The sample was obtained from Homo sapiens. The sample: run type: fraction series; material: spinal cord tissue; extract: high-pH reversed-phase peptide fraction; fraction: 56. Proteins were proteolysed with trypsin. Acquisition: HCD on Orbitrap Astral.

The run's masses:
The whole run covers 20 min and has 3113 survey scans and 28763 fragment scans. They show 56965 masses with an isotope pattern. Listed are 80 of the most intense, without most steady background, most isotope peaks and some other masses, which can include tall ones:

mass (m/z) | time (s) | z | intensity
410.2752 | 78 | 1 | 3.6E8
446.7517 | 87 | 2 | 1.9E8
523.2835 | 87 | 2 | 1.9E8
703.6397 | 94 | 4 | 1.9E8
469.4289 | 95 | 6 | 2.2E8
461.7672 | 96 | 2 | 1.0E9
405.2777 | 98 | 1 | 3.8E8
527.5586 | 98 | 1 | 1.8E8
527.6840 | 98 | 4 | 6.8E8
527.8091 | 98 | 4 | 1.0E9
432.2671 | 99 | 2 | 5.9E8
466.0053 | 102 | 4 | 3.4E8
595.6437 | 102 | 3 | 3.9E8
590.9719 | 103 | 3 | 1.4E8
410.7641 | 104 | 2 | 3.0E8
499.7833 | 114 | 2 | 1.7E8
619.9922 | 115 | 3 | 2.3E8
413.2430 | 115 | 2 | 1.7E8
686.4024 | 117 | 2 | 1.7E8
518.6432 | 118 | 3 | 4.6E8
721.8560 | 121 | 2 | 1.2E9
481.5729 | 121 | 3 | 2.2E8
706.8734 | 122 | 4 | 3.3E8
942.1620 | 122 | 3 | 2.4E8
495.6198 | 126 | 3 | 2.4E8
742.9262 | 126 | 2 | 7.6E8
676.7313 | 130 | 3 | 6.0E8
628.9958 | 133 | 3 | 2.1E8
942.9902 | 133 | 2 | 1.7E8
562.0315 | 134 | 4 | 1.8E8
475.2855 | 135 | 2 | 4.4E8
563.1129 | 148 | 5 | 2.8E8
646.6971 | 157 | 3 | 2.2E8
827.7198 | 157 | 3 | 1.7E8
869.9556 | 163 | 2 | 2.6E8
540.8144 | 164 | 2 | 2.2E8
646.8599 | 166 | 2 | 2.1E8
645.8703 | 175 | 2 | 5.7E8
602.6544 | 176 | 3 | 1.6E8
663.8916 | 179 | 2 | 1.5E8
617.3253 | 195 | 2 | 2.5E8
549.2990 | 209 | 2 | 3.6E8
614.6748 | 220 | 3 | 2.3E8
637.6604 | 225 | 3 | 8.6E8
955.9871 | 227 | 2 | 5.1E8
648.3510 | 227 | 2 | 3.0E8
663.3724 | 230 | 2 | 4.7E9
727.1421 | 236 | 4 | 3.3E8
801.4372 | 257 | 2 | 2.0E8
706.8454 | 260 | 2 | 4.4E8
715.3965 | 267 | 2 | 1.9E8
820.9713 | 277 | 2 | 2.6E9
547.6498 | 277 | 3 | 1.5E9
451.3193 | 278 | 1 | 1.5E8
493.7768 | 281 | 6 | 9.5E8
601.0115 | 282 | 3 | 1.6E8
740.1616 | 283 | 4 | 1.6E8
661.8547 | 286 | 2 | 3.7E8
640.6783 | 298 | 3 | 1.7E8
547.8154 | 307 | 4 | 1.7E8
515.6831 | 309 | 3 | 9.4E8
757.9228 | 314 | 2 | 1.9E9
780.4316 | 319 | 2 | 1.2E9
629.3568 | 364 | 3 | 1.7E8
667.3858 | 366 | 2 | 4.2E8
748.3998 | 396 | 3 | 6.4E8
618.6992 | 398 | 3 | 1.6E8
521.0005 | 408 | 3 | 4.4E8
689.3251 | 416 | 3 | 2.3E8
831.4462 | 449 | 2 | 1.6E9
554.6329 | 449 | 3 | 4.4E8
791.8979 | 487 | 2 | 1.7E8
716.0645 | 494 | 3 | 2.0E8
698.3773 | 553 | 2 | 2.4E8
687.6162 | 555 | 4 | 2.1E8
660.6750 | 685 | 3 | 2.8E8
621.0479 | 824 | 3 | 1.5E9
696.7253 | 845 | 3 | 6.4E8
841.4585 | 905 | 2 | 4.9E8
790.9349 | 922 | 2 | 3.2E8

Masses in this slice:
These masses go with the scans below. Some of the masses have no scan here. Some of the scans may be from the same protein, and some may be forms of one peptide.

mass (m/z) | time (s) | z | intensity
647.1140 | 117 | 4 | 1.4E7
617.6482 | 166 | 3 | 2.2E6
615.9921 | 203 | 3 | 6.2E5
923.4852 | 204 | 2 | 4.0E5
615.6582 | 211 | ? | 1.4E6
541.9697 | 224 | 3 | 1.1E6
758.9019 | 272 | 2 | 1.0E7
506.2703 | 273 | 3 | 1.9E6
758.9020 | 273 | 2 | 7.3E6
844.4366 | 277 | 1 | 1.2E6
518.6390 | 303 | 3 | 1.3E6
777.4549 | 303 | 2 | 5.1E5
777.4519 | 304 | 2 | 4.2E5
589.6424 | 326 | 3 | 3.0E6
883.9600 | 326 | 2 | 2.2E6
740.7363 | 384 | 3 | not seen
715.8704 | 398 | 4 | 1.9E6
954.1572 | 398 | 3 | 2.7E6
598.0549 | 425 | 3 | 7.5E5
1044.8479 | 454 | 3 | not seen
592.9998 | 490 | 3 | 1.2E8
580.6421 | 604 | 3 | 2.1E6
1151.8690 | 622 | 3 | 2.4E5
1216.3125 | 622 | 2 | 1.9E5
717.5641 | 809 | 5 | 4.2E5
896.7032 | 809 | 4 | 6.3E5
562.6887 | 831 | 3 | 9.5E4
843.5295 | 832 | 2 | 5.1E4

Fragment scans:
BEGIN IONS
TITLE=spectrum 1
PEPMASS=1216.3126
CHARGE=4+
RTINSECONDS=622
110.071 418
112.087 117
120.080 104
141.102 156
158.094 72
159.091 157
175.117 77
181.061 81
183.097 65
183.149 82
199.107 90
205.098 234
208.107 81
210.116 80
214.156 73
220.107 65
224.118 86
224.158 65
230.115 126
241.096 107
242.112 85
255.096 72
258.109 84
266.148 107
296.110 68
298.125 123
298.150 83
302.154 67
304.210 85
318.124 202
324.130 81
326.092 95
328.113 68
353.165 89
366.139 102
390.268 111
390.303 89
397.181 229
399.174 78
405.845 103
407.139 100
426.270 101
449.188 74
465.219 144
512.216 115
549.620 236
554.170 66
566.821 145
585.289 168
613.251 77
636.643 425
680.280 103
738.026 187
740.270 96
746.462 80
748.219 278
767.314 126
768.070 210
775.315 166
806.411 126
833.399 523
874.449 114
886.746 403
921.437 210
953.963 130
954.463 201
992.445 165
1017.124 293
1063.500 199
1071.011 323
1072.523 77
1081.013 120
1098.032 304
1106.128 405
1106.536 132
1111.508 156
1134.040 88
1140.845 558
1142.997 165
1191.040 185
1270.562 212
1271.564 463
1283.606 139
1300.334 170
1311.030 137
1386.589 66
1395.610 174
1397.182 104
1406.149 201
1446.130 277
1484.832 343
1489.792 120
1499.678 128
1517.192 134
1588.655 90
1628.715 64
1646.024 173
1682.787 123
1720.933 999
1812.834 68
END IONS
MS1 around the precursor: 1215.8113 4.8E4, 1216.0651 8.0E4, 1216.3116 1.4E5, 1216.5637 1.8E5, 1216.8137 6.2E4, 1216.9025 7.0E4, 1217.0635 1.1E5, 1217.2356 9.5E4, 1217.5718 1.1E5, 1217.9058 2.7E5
Interpreted peaks: y_1 +R = 175.117, y_3 +C[Carbamidomethyl]N = 449.188, y_5 +YY = 775.315, y_10 = 1270.562, b_11 2+ = 953.963, b_13 2+ +YA = 1071.011, b_14 2+ +A = 1106.536, b_14 3+ = 738.026, b_21 3+ = 1017.124, y_1-NH3 = 158.094, b_14-NH3 2+ = 1098.032, immonium H = 110.071, immonium R-NH3 = 112.087, b_11 2+ M+1 = 954.463, y_10 M+1 = 1271.564
Putative peptide: [TMTpro]-DEGNNHMK[TMTpro]EENYAAAVDC[Carbamidomethyl]YTQAIELDPNNAVYYC[Carbamidomethyl]NR picked at isotope +2 (0.40) / [TMTpro]-DEGNNHMK[TMTpro]EENYAAAVDC[Carbamidomethyl]YTQAIELDPNN[Deamidated]AVYYC[Carbamidomethyl]NR picked at isotope +1 (0.10) / [TMTpro]-DEGNNHMK[TMTpro]EENYAAAVDC[Carbamidomethyl]YTQAIELDPN[Deamidated]NAVYYC[Carbamidomethyl]NR picked at isotope +1 (0.10)

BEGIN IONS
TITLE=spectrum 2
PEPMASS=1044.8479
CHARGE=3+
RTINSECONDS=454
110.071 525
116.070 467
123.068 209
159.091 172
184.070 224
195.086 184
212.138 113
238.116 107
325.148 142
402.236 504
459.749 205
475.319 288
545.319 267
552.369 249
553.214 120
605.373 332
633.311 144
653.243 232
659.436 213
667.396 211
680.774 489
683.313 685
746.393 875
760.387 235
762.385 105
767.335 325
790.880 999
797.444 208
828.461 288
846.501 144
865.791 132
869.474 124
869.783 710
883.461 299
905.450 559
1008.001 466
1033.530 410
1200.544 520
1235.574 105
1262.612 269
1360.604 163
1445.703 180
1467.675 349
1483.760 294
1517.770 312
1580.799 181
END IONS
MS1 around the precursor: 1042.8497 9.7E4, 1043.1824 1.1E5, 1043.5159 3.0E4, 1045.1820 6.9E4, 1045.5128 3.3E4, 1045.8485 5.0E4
Interpreted peaks: y_2 +TK[TMTpro] = 552.369, y_3 +D = 667.396, y_5 +SE = 883.461, b_4 2+ = 402.236, b_5 2+ +D = 459.749, b_6 +D = 1033.530, b_8 +SD = 1235.574, b_14 2+ = 1008.001, y_8-H2O = 1262.612, b_11-H2O 2+ = 790.880
Putative peptide: [TMTpro]-LNRDDDSDLYSPRYSFSEDTK[TMTpro] picked at isotope +1 (0.75)

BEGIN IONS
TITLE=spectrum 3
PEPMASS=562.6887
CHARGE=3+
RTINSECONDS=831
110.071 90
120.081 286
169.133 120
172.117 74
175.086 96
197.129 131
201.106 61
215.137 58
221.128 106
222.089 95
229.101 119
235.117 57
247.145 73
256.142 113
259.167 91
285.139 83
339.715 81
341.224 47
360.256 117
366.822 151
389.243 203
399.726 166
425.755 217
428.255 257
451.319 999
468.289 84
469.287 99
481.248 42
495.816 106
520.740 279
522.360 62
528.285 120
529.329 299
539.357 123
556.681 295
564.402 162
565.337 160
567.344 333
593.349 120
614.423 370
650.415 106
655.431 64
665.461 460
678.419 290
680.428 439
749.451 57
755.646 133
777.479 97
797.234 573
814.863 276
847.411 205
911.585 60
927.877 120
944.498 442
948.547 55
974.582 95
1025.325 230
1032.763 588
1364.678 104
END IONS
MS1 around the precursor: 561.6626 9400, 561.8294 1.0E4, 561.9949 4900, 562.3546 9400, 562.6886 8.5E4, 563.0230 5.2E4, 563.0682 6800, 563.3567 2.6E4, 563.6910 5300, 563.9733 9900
Interpreted peaks: y_1 +K[TMTpro] = 451.319, y_2 +L = 564.402, y_3 +T = 665.461, y_5 +VF = 911.585, b_2 +[TMTpro]-M[Oxidation]L = 565.337, b_3 +L = 678.419, y_6-H2O 2+ = 495.816, b_3-CH4SO = 614.423, a_3 = 650.415, parent-H2O 3+ = 556.681, immonium F = 120.081
Putative peptide: [TMTpro]-M[Oxidation]LLPVFTLK[TMTpro] (0.99)

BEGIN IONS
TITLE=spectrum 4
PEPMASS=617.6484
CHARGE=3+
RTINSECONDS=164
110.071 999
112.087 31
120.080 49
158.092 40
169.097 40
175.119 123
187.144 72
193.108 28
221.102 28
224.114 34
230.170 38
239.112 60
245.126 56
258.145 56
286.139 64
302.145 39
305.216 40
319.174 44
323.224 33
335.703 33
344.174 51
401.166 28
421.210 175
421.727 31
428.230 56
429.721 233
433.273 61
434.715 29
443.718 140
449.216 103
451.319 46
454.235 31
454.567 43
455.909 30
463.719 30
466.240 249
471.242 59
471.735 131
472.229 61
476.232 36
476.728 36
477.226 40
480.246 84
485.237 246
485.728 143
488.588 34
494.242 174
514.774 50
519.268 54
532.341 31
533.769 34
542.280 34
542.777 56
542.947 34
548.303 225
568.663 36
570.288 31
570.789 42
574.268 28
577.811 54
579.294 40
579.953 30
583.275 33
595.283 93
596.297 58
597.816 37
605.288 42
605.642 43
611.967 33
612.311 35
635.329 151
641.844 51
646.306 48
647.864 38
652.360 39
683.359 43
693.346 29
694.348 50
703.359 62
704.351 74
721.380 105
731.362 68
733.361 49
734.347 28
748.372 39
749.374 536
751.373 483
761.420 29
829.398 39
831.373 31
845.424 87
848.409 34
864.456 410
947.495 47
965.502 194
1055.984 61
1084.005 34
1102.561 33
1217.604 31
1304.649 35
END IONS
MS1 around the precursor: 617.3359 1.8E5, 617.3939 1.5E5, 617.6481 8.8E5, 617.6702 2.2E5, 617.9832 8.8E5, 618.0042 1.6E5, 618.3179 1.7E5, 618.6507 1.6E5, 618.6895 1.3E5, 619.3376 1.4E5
Interpreted peaks: y_1 +R = 175.119, y_3 +GS = 319.174, y_4 +F = 466.240, y_5 +E = 595.283, y_6 +V = 694.348, y_7 +G = 751.373, y_8 +I = 864.456, y_9 +T = 965.502, y_10 +H = 1102.561, b_1 +[TMTpro]-Q = 433.273, b_2 +D = 548.303, b_3 +S = 635.329, b_4 +N = 749.374, b_5 2+ +H = 443.718, b_6 2+ +T = 494.242, b_8 2+ +IG = 579.294, b_10 2+ +VE = 693.346, y_1-NH3 = 158.092, y_2-NH3 = 245.126, y_3-NH3 = 302.145, y_4-NH3 = 449.216, y_7-H2O = 733.361, y_7-NH3 = 734.347, y_9-H2O = 947.495, y_10-H2O 2+ = 542.777, b_4-H2O = 731.362, b_5-H2O 2+ = 434.715, b_6-H2O 2+ = 485.237, b_6-NH3 2+ = 485.728, b_7-NH3 2+ = 542.280, b_8-H2O 2+ = 570.288, b_8-NH3 2+ = 570.789, a_4 = 721.380, parent-NH3 3+ = 611.967, HT-H2O internal = 221.102, HT internal = 239.112, GVE internal = 286.139, immonium H = 110.071, immonium R-NH3 = 112.087, immonium F = 120.080, intact tag = 305.216
Putative peptide: [TMTpro]-QDSNHTIGVEFGSR (0.99)

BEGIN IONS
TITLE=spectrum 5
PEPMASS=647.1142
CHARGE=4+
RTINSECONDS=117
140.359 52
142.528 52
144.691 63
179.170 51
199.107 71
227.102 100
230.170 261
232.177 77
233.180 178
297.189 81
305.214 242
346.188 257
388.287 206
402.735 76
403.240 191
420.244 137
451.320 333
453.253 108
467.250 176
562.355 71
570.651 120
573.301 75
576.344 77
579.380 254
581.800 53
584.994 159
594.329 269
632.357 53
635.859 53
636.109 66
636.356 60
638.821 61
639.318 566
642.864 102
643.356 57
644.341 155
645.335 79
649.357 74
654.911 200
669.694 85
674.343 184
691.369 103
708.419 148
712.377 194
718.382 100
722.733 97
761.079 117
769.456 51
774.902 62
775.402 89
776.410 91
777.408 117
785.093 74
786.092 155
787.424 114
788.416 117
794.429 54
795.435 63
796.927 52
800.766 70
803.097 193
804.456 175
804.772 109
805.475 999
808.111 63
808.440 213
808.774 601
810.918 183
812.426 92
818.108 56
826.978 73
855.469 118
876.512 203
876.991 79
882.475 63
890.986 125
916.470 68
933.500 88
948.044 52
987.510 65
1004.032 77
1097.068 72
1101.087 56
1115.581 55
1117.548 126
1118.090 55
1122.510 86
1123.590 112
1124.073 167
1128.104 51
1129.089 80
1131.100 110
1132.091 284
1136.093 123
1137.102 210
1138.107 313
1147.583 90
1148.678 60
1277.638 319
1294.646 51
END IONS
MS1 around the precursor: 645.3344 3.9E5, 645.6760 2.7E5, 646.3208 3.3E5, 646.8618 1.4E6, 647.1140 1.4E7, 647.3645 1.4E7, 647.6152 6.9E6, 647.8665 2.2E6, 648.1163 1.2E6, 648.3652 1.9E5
Interpreted peaks: y_1 +K[TMTpro] = 451.320, y_2 +Q = 579.380, y_3 +E = 708.419, y_4 +P = 805.475, y_4 2+ = 403.240, y_5 +A = 876.512, y_6 2+ +K[TMTpro] = 654.911, y_9 2+ +QTD = 826.978, y_11 2+ +LE = 948.044, y_11 3+ = 632.357, y_13 3+ +RD = 722.733, b_1 +[TMTpro]-D = 420.244, b_2 +R = 576.344, b_3 +D = 691.369, b_3 2+ = 346.188, b_4 +L = 804.456, b_4 2+ = 402.735, b_5 +E = 933.500, b_5 2+ = 467.250, b_7 2+ +QT = 581.800, b_8 +D = 1277.638, b_8 2+ = 639.318, b_9 2+ +K[TMTpro] = 855.469, b_9 3+ = 570.651, b_10 2+ +A = 890.986, b_10 3+ = 594.329, b_12 2+ +PE = 1004.032, b_12 3+ = 669.694, b_13 3+ +Q = 712.377, y_2-NH3 = 562.355, b_3-NH3 = 674.343, b_4-NH3 = 787.424, b_5-NH3 = 916.470, b_7-NH3 2+ = 573.301, b_10-NH3 2+ = 882.475, parent-NH3 4+ = 642.864, PE-CO internal = 199.107, PE internal = 227.102, intact tag = 305.214
Putative peptide: [TMTpro]-DRDLEQTDK[TMTpro]APEQK[TMTpro] (0.99)

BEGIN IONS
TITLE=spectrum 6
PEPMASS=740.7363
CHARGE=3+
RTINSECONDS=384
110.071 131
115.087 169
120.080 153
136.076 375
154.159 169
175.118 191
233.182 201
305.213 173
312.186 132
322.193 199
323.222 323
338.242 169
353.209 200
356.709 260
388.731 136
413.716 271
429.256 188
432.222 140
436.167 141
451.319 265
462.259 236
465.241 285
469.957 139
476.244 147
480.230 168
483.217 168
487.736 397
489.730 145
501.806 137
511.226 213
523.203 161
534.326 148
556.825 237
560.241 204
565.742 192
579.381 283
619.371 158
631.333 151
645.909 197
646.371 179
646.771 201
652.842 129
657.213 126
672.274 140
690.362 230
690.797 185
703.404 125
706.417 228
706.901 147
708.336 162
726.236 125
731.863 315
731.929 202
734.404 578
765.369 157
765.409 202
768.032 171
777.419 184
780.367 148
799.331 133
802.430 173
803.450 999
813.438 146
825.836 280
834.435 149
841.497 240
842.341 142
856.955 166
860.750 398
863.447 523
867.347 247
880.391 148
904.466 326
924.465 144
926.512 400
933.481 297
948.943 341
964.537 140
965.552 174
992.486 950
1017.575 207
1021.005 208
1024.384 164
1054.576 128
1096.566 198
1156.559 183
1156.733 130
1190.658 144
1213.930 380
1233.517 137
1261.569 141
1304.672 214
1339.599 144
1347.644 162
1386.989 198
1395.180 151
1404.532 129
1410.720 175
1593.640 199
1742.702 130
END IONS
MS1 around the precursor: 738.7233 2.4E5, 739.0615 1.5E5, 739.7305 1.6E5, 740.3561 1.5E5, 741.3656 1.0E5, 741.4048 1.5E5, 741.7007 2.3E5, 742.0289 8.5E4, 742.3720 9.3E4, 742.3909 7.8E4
Interpreted peaks: y_1 +R = 175.118, y_7 = 803.450, b_3 +[TMTpro]-SNL = 619.371, b_4 +D = 734.404, b_5 +E = 863.447, b_6 +E = 992.486, b_9 +VNV = 1304.672, y_10-NH3 2+ = 556.825, immonium H = 110.071, intact tag = 305.213
Putative peptide: [TMTpro]-SNLDEEVNVIPPHTPVR (0.90)

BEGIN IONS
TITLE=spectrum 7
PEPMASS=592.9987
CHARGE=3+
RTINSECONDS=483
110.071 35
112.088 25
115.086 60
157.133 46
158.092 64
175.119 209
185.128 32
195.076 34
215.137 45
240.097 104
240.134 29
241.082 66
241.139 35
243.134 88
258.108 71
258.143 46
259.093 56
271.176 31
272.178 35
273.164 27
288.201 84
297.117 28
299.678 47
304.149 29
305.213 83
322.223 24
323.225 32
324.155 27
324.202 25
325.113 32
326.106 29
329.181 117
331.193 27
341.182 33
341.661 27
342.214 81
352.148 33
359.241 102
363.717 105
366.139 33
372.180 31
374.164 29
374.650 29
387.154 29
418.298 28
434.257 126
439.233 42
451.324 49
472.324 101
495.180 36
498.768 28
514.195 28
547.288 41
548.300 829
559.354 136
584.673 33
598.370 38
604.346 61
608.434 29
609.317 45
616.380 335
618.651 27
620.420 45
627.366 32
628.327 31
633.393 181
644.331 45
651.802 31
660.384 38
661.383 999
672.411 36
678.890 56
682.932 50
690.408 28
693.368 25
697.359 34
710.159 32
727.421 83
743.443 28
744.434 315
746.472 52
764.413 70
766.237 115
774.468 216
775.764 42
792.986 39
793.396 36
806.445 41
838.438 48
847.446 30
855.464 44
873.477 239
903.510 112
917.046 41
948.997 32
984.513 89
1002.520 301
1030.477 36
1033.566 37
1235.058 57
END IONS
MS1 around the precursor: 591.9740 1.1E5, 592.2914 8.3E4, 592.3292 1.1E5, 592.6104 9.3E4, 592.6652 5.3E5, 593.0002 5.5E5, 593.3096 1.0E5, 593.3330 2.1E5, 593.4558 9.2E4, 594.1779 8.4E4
Interpreted peaks: -
Putative peptide: no reliable match

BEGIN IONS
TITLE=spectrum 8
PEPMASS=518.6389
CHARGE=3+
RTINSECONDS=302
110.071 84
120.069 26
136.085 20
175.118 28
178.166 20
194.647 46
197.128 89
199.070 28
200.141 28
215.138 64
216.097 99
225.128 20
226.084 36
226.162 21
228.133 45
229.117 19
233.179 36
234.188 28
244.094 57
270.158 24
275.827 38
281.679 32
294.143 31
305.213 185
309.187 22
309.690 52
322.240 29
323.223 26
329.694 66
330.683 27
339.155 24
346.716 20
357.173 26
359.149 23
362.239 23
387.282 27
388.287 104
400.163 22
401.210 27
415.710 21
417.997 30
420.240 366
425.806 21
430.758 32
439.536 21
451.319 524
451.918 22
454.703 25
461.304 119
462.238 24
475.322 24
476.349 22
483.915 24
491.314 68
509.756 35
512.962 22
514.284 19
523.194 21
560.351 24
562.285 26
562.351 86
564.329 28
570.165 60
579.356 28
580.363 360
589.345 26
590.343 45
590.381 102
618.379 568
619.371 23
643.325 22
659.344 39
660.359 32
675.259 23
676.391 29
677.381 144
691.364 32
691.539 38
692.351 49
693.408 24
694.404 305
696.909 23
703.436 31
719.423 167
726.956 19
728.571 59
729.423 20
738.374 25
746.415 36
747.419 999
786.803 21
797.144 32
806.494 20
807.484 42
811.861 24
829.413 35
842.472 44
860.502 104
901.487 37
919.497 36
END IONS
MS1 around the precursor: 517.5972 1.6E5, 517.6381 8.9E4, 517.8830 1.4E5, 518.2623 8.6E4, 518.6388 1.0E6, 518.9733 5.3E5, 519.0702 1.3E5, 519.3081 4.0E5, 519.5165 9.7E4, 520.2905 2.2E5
Interpreted peaks: y_1 +K[TMTpro] = 451.319, y_1 2+ = 226.162, y_2 +E = 580.363, y_3 +N = 694.404, y_4 +I = 807.484, b_1 +[TMTpro]-D = 420.240, b_3 +VV = 618.379, b_4 +E = 747.419, b_5 +I = 860.502, y_2-H2O = 562.351, y_2-H2O 2+ = 281.679, y_3-H2O = 676.391, y_3-NH3 = 677.381, y_5-NH3 = 919.497, a_2 = 491.314, a_3 = 590.381, a_4 = 719.423, parent-NH3 3+ = 512.962, NE-CO internal = 216.097, NE-H2O internal = 226.084, IN internal = 228.133, VE internal = 229.117, NE internal = 244.094, EIN internal = 357.173, intact tag = 305.213
Putative peptide: [TMTpro]-DVVEINEK[TMTpro] (0.98)

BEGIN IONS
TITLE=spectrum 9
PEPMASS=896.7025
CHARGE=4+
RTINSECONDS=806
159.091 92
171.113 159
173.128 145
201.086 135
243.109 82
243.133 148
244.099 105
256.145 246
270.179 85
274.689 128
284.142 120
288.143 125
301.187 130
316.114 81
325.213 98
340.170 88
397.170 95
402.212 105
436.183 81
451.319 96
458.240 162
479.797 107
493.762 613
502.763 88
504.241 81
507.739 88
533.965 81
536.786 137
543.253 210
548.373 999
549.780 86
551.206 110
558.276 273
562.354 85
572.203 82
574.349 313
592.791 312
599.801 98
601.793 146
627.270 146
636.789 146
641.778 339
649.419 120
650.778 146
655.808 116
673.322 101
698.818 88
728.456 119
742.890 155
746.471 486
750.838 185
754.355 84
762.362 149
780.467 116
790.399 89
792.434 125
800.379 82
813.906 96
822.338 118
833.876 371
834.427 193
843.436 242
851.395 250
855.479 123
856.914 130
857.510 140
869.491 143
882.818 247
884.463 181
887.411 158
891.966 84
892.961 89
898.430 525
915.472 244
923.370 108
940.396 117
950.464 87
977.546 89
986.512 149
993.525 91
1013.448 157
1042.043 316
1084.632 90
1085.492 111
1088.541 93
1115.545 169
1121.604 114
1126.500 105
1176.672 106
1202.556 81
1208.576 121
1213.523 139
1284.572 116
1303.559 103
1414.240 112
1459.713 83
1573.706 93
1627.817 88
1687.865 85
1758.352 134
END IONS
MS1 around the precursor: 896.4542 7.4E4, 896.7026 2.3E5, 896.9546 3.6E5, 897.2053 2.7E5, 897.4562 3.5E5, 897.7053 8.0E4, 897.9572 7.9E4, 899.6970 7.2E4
Interpreted peaks: y_1 +K[TMTpro] = 451.319, y_2 +P = 548.373, y_2 2+ = 274.689, y_3 +T = 649.419, y_3 2+ = 325.213, y_4 +P = 746.471, y_13 2+ = 843.436, y_14 2+ +V = 892.961, b_5 = 898.430, b_6 +D = 1013.448, b_8 +AE = 1213.523, y_4-H2O = 728.456, y_5-H2O = 857.510, y_13-H2O 2+ = 834.427, y_14-NH3 2+ = 884.463, b_3-H3PO4 = 574.349, b_6-H3PO4 = 915.472, b_7-H3PO4 = 986.512, b_8-H3PO4 = 1115.545, EDA internal = 316.114, PSPD internal = 397.170, PDTANQ internal = 627.270
Putative peptide: [TMTpro]-SLS[Phospho]PEDAESLSVLSVPSPDTANQEPTPK[TMTpro] (0.85)

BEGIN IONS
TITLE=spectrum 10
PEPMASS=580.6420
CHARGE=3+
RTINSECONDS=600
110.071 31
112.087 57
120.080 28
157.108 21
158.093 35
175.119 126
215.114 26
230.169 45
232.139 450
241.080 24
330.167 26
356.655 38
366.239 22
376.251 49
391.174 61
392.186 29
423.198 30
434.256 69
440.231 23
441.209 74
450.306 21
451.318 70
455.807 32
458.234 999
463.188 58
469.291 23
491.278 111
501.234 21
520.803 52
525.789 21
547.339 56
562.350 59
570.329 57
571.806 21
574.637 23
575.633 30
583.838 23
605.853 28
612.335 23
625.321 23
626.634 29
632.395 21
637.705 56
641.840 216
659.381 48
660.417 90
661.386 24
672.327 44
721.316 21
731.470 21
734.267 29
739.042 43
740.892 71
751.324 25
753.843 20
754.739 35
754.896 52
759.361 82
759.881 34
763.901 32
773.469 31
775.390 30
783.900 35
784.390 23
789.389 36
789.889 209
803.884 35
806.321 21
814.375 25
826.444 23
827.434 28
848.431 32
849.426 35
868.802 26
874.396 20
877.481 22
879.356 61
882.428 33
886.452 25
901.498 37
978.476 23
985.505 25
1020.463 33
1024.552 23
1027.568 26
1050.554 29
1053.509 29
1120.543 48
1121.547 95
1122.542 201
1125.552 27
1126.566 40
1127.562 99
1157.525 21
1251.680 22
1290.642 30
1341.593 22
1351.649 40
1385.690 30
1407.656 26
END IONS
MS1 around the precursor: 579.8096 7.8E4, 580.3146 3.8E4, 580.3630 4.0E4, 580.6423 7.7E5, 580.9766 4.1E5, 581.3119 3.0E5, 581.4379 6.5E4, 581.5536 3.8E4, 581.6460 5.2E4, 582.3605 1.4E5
Interpreted peaks: y_1 +R = 175.119, y_2 +G = 232.139, y_7 2+ = 391.174, y_10 +IDL = 1122.542, b_1 +[TMTpro]-E = 434.256, b_4 +ALI = 731.470, y_1-H2O = 157.108, y_1-NH3 = 158.093, y_2-NH3 = 215.114, parent-H2O 3+ = 574.637, immonium R-NH3 = 112.087, immonium F = 120.080
Putative peptide: [TMTpro]-EALIDLGEEFSGR (0.30)

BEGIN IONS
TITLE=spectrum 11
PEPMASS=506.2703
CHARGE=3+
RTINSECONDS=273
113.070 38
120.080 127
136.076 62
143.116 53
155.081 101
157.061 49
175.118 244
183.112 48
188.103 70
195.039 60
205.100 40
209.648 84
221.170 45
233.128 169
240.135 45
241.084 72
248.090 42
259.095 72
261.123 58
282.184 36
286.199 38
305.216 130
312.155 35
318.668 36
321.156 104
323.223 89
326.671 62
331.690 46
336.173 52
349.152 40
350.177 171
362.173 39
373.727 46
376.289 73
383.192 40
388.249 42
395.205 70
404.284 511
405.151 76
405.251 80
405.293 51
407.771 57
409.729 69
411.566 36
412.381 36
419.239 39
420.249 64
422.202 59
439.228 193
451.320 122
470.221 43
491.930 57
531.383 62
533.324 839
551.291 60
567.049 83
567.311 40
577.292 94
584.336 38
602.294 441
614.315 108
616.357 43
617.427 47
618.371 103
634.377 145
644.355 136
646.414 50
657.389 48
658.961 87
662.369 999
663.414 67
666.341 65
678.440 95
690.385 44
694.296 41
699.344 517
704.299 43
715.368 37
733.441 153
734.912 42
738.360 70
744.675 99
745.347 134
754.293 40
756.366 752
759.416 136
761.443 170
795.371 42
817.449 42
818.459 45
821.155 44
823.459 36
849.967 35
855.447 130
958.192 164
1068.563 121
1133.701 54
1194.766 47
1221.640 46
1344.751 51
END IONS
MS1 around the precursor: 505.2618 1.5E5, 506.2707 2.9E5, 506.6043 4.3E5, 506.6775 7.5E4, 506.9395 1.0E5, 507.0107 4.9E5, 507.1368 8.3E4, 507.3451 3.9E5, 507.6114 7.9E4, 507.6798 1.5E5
Interpreted peaks: y_1 +R = 175.118, y_3 +TY = 439.228, y_4 +Y = 602.294, y_5 +P = 699.344, y_5 2+ = 350.177, y_6 +G = 756.366, y_7 +V = 855.447, b_1 +[TMTpro]-V = 404.284, b_2 +E = 533.324, b_3 +E = 662.369, b_4 +V = 761.443, b_5 +G = 818.459, y_2-NH3 = 321.156, y_3-NH3 = 422.202, y_6-H2O = 738.360, b_3-H2O = 644.355, a_1 = 376.289, a_3 = 634.377, a_4 = 733.441, GP internal = 155.081, PY-CO internal = 233.128, PY internal = 261.123, PYT internal = 362.173, EVGP internal = 383.192, immonium Y = 136.076, intact tag = 305.216
Putative peptide: [TMTpro]-VEEVGPYTYR (0.99)

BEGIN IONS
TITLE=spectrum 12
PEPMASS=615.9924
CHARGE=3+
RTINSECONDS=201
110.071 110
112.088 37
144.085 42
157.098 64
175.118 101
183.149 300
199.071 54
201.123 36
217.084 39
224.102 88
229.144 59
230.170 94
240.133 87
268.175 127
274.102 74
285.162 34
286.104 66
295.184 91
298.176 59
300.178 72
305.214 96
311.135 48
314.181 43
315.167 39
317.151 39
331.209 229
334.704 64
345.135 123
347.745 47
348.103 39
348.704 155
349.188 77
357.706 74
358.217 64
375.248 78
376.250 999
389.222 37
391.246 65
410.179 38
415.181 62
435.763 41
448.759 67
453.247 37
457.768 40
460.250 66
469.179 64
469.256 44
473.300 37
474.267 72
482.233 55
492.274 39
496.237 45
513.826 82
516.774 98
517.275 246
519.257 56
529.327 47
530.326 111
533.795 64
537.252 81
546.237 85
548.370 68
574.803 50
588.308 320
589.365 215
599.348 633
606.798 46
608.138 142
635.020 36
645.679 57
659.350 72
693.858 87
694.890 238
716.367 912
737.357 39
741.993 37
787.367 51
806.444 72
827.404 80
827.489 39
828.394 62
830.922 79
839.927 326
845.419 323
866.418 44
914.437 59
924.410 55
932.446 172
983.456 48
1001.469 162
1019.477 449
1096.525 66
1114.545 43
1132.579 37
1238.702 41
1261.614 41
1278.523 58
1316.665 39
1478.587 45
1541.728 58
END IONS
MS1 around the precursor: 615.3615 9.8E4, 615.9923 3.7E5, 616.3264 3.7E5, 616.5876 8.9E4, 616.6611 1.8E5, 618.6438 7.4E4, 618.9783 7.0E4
Interpreted peaks: y_1 +R = 175.118, y_3 +GV = 331.209, y_4 +E = 460.250, y_5 +G = 517.275, y_6 +A = 588.308, y_7 +A = 659.350, y_8 +G = 716.367, y_9 +E = 845.419, y_10 +S = 932.446, y_11 +S = 1019.477, y_12 +L = 1132.579, y_14 +SP = 1316.665, b_1 +[TMTpro]-A = 376.250, b_2 +P = 473.300, b_3 +G = 530.326, b_6 +SPL = 827.489, y_3-NH3 = 314.181, y_9-H2O = 827.404, y_9-NH3 = 828.394, y_10-H2O = 914.437, y_11-H2O = 1001.469, y_12-H2O = 1114.545, y_13-NH3 2+ = 606.798, b_4-H2O = 599.348, GV internal = 157.098, SE-H2O internal = 199.071, LS internal = 201.123, SE internal = 217.084, SEG internal = 274.102, SPL internal = 298.176, immonium R-NH3 = 112.088, intact tag = 305.214
Putative peptide: [TMTpro]-APGSPLSSEGAAGEGVR (0.99)

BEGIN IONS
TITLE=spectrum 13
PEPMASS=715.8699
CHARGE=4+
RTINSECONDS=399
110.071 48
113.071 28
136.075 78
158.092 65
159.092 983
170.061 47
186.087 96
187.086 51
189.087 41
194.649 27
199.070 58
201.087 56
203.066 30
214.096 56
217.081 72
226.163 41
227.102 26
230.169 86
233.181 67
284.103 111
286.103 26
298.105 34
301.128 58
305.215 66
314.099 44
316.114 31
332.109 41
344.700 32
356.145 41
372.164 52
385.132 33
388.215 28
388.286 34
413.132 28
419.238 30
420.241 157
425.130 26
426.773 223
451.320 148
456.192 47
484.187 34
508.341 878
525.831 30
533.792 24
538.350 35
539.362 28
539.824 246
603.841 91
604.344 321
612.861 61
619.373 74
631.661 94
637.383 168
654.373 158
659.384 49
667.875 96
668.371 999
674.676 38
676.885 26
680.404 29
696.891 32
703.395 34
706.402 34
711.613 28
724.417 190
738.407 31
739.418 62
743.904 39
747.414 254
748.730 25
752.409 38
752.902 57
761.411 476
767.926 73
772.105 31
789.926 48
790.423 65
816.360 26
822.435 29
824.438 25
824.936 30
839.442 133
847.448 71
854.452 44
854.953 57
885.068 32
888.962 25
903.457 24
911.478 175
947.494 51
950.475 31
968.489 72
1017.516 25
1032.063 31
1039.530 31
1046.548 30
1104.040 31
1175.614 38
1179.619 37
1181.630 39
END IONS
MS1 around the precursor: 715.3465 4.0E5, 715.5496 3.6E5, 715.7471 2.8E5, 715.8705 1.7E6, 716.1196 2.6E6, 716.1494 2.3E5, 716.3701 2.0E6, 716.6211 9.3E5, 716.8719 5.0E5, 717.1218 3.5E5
Interpreted peaks: y_1 +K[TMTpro] = 451.320, y_1 2+ = 226.163, y_2 +G = 508.341, y_3 +E = 637.383, y_4 +S = 724.417, y_5 +D = 839.442, y_6 +E = 968.489, y_7 +A = 1039.530, b_1 +[TMTpro]-D = 420.241, b_2 2+ +K[TMTpro] = 426.773, b_4 2+ +PE = 539.824, b_5 2+ +E = 604.344, b_6 2+ +Q = 668.371, b_7 2+ +W = 761.411, b_8 2+ +W = 854.452, b_9 2+ +N = 911.478, y_3-H2O = 619.373, y_4-H2O = 706.402, y_6-H2O = 950.475, b_7-H2O 2+ = 752.409, b_7-NH3 2+ = 752.902, b_13-NH3 2+ = 1104.040, parent-NH3 4+ = 711.613, NA-CO internal = 158.092, NA internal = 186.087, SE-CO internal = 189.087, SE-H2O internal = 199.070, AE internal = 201.087, DS internal = 203.066, SE internal = 217.081, PE internal = 227.102, AED-H2O internal = 298.105, WN internal = 301.128, EDS-H2O internal = 314.099, AED internal = 316.114, EDS internal = 332.109, PEE internal = 356.145, WNA internal = 372.164, immonium W = 159.092, intact tag = 305.215, b_8 2+ M+1 = 854.953
Putative peptide: [TMTpro]-DK[TMTpro]PEEQWWNAEDSEGK[TMTpro] (0.99)

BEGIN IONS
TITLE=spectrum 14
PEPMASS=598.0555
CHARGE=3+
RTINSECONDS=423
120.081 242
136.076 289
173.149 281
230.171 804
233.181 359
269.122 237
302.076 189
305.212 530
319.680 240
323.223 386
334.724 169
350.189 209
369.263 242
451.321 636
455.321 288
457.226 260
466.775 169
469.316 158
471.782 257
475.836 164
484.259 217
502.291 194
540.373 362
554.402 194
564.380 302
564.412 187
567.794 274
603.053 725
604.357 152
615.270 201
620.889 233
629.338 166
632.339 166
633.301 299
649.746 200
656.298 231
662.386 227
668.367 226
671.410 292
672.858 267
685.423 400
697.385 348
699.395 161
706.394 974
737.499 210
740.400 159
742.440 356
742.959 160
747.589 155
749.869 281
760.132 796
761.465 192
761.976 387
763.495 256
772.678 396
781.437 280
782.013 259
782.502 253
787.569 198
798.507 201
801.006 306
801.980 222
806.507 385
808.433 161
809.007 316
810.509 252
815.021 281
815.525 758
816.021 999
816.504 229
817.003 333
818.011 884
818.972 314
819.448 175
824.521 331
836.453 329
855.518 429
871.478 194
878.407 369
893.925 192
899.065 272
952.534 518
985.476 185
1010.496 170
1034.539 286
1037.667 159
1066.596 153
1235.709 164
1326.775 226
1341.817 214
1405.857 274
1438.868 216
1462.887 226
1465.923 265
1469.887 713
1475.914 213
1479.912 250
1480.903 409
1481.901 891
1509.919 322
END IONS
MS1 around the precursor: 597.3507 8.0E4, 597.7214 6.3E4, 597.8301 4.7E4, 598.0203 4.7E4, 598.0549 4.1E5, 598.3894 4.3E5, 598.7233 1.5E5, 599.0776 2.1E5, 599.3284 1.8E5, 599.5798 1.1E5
Interpreted peaks: y_1 +K[TMTpro] = 451.321, y_2 +L = 564.412, y_4 +YQ = 855.518, y_5 2+ +S = 471.782, b_1 2+ +[TMTpro]-K[TMTpro] = 369.263, b_3 2+ +IS = 469.316, b_6 +YQL = 1341.817, b_6 2+ = 671.410, immonium Y = 136.076, intact tag = 305.212
Putative peptide: [TMTpro]-K[TMTpro]ISYQLK[TMTpro] (0.25)

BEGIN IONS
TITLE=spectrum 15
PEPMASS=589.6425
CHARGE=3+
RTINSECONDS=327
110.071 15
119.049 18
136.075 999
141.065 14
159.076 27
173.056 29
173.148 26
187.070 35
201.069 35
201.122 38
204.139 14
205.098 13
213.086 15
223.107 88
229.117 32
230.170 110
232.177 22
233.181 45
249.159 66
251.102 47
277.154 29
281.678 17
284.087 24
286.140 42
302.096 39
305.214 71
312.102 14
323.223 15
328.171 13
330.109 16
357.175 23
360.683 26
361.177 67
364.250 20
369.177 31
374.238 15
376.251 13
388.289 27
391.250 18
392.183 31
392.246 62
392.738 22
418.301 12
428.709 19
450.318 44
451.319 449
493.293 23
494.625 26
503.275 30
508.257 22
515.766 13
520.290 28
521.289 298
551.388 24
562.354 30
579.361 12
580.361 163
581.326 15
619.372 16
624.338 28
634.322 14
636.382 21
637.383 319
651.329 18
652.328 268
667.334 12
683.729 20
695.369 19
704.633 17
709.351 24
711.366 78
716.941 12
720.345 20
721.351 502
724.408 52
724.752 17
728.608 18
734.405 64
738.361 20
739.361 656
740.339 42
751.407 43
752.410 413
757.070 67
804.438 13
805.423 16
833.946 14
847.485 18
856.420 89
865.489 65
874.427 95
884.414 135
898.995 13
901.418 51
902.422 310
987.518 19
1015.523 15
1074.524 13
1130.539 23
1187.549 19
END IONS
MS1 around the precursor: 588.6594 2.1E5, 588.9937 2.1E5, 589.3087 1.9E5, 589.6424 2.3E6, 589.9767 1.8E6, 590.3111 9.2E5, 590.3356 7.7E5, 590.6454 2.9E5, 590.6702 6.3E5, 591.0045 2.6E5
Interpreted peaks: y_1 +K[TMTpro] = 451.319, y_2 +E = 580.361, y_3 +G = 637.383, y_4 +D = 752.410, y_5 +I = 865.489, b_1 +[TMTpro]-S = 392.246, b_2 +E = 521.289, b_3 +M = 652.328, b_4 +S = 739.361, b_5 +Y = 902.422, b_7 +ID = 1130.539, b_8 +G = 1187.549, y_2-H2O = 562.354, y_2-H2O 2+ = 281.678, y_3-H2O = 619.372, y_4-H2O = 734.405, y_5-H2O = 847.485, b_2-H2O = 503.275, b_3-H2O = 634.322, b_4-H2O = 721.351, b_5-H2O = 884.414, a_1 = 364.250, a_2 = 493.293, a_3 = 624.338, a_4 = 711.366, a_5 = 874.427, GE-CO internal = 159.076, DG internal = 173.056, GE internal = 187.070, ID-CO internal = 201.122, SY-CO internal = 223.107, ID internal = 229.117, YI-CO internal = 249.159, SY internal = 251.102, YI internal = 277.154, DGE-H2O internal = 284.087, IDG internal = 286.140, DGE internal = 302.096, YID internal = 392.183, immonium Y = 136.075, intact tag = 305.214
Putative peptide: [TMTpro]-SEMSYIDGEK[TMTpro] (0.99)

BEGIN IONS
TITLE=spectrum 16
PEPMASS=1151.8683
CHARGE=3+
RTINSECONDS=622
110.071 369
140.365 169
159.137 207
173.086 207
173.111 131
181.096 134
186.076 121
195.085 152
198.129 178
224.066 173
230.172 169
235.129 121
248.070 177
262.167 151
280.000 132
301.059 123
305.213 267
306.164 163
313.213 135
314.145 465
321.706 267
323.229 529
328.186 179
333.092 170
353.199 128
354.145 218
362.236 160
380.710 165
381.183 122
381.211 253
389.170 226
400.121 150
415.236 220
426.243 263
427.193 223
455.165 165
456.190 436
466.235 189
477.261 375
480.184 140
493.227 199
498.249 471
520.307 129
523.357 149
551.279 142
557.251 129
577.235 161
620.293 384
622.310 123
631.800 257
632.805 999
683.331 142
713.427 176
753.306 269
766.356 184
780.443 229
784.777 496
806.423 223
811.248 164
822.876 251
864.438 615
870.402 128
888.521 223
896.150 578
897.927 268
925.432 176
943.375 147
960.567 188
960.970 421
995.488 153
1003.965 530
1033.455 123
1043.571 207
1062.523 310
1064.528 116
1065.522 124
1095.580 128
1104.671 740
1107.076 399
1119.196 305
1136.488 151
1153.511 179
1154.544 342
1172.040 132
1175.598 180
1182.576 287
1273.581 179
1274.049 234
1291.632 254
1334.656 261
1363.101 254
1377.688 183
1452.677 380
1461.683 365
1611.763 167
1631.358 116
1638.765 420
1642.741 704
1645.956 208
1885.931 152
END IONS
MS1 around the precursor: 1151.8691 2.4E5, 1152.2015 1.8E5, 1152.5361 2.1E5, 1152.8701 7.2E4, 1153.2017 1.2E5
Interpreted peaks: y_2 +MR = 306.164, y_9 = 1062.523, y_10 +I = 1175.598, y_14 2+ = 822.876, b_5 = 864.438, b_6 +M = 995.488, y_16-H2O 2+ = 897.927, b_10-NH3 = 1377.688, immonium H = 110.071, intact tag = 305.213
Putative peptide: [TMTpro]-IMEEGMGQTISC[Carbamidomethyl]PAHGC[Carbamidomethyl]DILVDDNTVMR (0.60)

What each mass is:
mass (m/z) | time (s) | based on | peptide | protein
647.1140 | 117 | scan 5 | [TMTpro]-DRDLEQTDK[TMTpro]APEQK[TMTpro] | MAP1A
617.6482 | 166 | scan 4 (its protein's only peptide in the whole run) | [TMTpro]-QDSNHTIGVEFGSR | RAB4B (rests on one peptide)
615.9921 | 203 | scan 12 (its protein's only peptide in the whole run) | [TMTpro]-APGSPLSSEGAAGEGVR | RCSD1 (rests on one peptide)
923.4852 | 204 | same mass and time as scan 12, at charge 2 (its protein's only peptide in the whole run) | [TMTpro]-APGSPLSSEGAAGEGVR | RCSD1 (rests on one peptide)
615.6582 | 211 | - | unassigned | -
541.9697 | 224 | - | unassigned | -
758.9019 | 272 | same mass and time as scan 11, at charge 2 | [TMTpro]-VEEVGPYTYR | SCARB2
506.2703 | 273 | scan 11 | [TMTpro]-VEEVGPYTYR | SCARB2
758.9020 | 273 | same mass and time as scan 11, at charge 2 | [TMTpro]-VEEVGPYTYR | SCARB2
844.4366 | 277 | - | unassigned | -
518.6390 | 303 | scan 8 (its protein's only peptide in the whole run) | [TMTpro]-DVVEINEK[TMTpro] | CYLD (rests on one peptide)
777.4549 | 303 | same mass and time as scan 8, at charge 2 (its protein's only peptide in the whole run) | [TMTpro]-DVVEINEK[TMTpro] | CYLD (rests on one peptide)
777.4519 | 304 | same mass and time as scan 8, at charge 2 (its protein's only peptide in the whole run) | [TMTpro]-DVVEINEK[TMTpro] | CYLD (rests on one peptide)
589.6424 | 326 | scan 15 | [TMTpro]-SEMSYIDGEK[TMTpro] | SORBS1 (or a close relative)
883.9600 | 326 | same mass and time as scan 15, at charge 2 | [TMTpro]-SEMSYIDGEK[TMTpro] | SORBS1 (or a close relative)
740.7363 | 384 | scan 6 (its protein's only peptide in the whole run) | [TMTpro]-SNLDEEVNVIPPHTPVR | RB1 (rests on one peptide)
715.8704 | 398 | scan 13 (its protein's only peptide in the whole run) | [TMTpro]-DK[TMTpro]PEEQWWNAEDSEGK[TMTpro] | CRK (rests on one peptide)
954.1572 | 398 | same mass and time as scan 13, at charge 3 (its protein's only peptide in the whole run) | [TMTpro]-DK[TMTpro]PEEQWWNAEDSEGK[TMTpro] | CRK (rests on one peptide)
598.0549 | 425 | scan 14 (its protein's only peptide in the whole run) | [TMTpro]-K[TMTpro]ISYQLK[TMTpro] (only a guess) | CPA6, if the peptide is right (rests on one peptide)
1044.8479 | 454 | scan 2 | [TMTpro]-LNRDDDSDLYSPRYSFSEDTK[TMTpro] picked at isotope +1 (uncertain) | SORBS1 (or a close relative), if the peptide is right
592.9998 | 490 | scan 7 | unassigned | -
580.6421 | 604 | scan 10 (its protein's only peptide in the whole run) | [TMTpro]-EALIDLGEEFSGR (only a guess) | CYP2C9 (or a close relative), if the peptide is right (rests on one peptide)
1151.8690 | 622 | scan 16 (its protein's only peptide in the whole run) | [TMTpro]-IMEEGMGQTISC[Carbamidomethyl]PAHGC[Carbamidomethyl]DILVDDNTVMR (uncertain) | ARIH1, if the peptide is right (rests on one peptide)
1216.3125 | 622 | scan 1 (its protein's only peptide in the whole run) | [TMTpro]-DEGNNHMK[TMTpro]EENYAAAVDC[Carbamidomethyl]YTQAIELDPNNAVYYC[Carbamidomethyl]NR picked at isotope +2 (only a guess) | SGTB, if the peptide is right (rests on one peptide)
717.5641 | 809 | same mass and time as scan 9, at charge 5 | [TMTpro]-SLS[Phospho]PEDAESLSVLSVPSPDTANQEPTPK[TMTpro] | MAP1A
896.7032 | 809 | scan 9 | [TMTpro]-SLS[Phospho]PEDAESLSVLSVPSPDTANQEPTPK[TMTpro] | MAP1A
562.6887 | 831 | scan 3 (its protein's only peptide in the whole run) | [TMTpro]-M[Oxidation]LLPVFTLK[TMTpro] | BBS2 (rests on one peptide)
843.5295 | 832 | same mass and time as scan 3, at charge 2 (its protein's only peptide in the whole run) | [TMTpro]-M[Oxidation]LLPVFTLK[TMTpro] | BBS2 (rests on one peptide)

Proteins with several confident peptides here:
- Scans 5 and 9: 2 peptides of Microtubule-associated protein 1A (MAP1A, P78559). These scans cover residues 1144-1171 and 1520-1533 of its 2803 residues.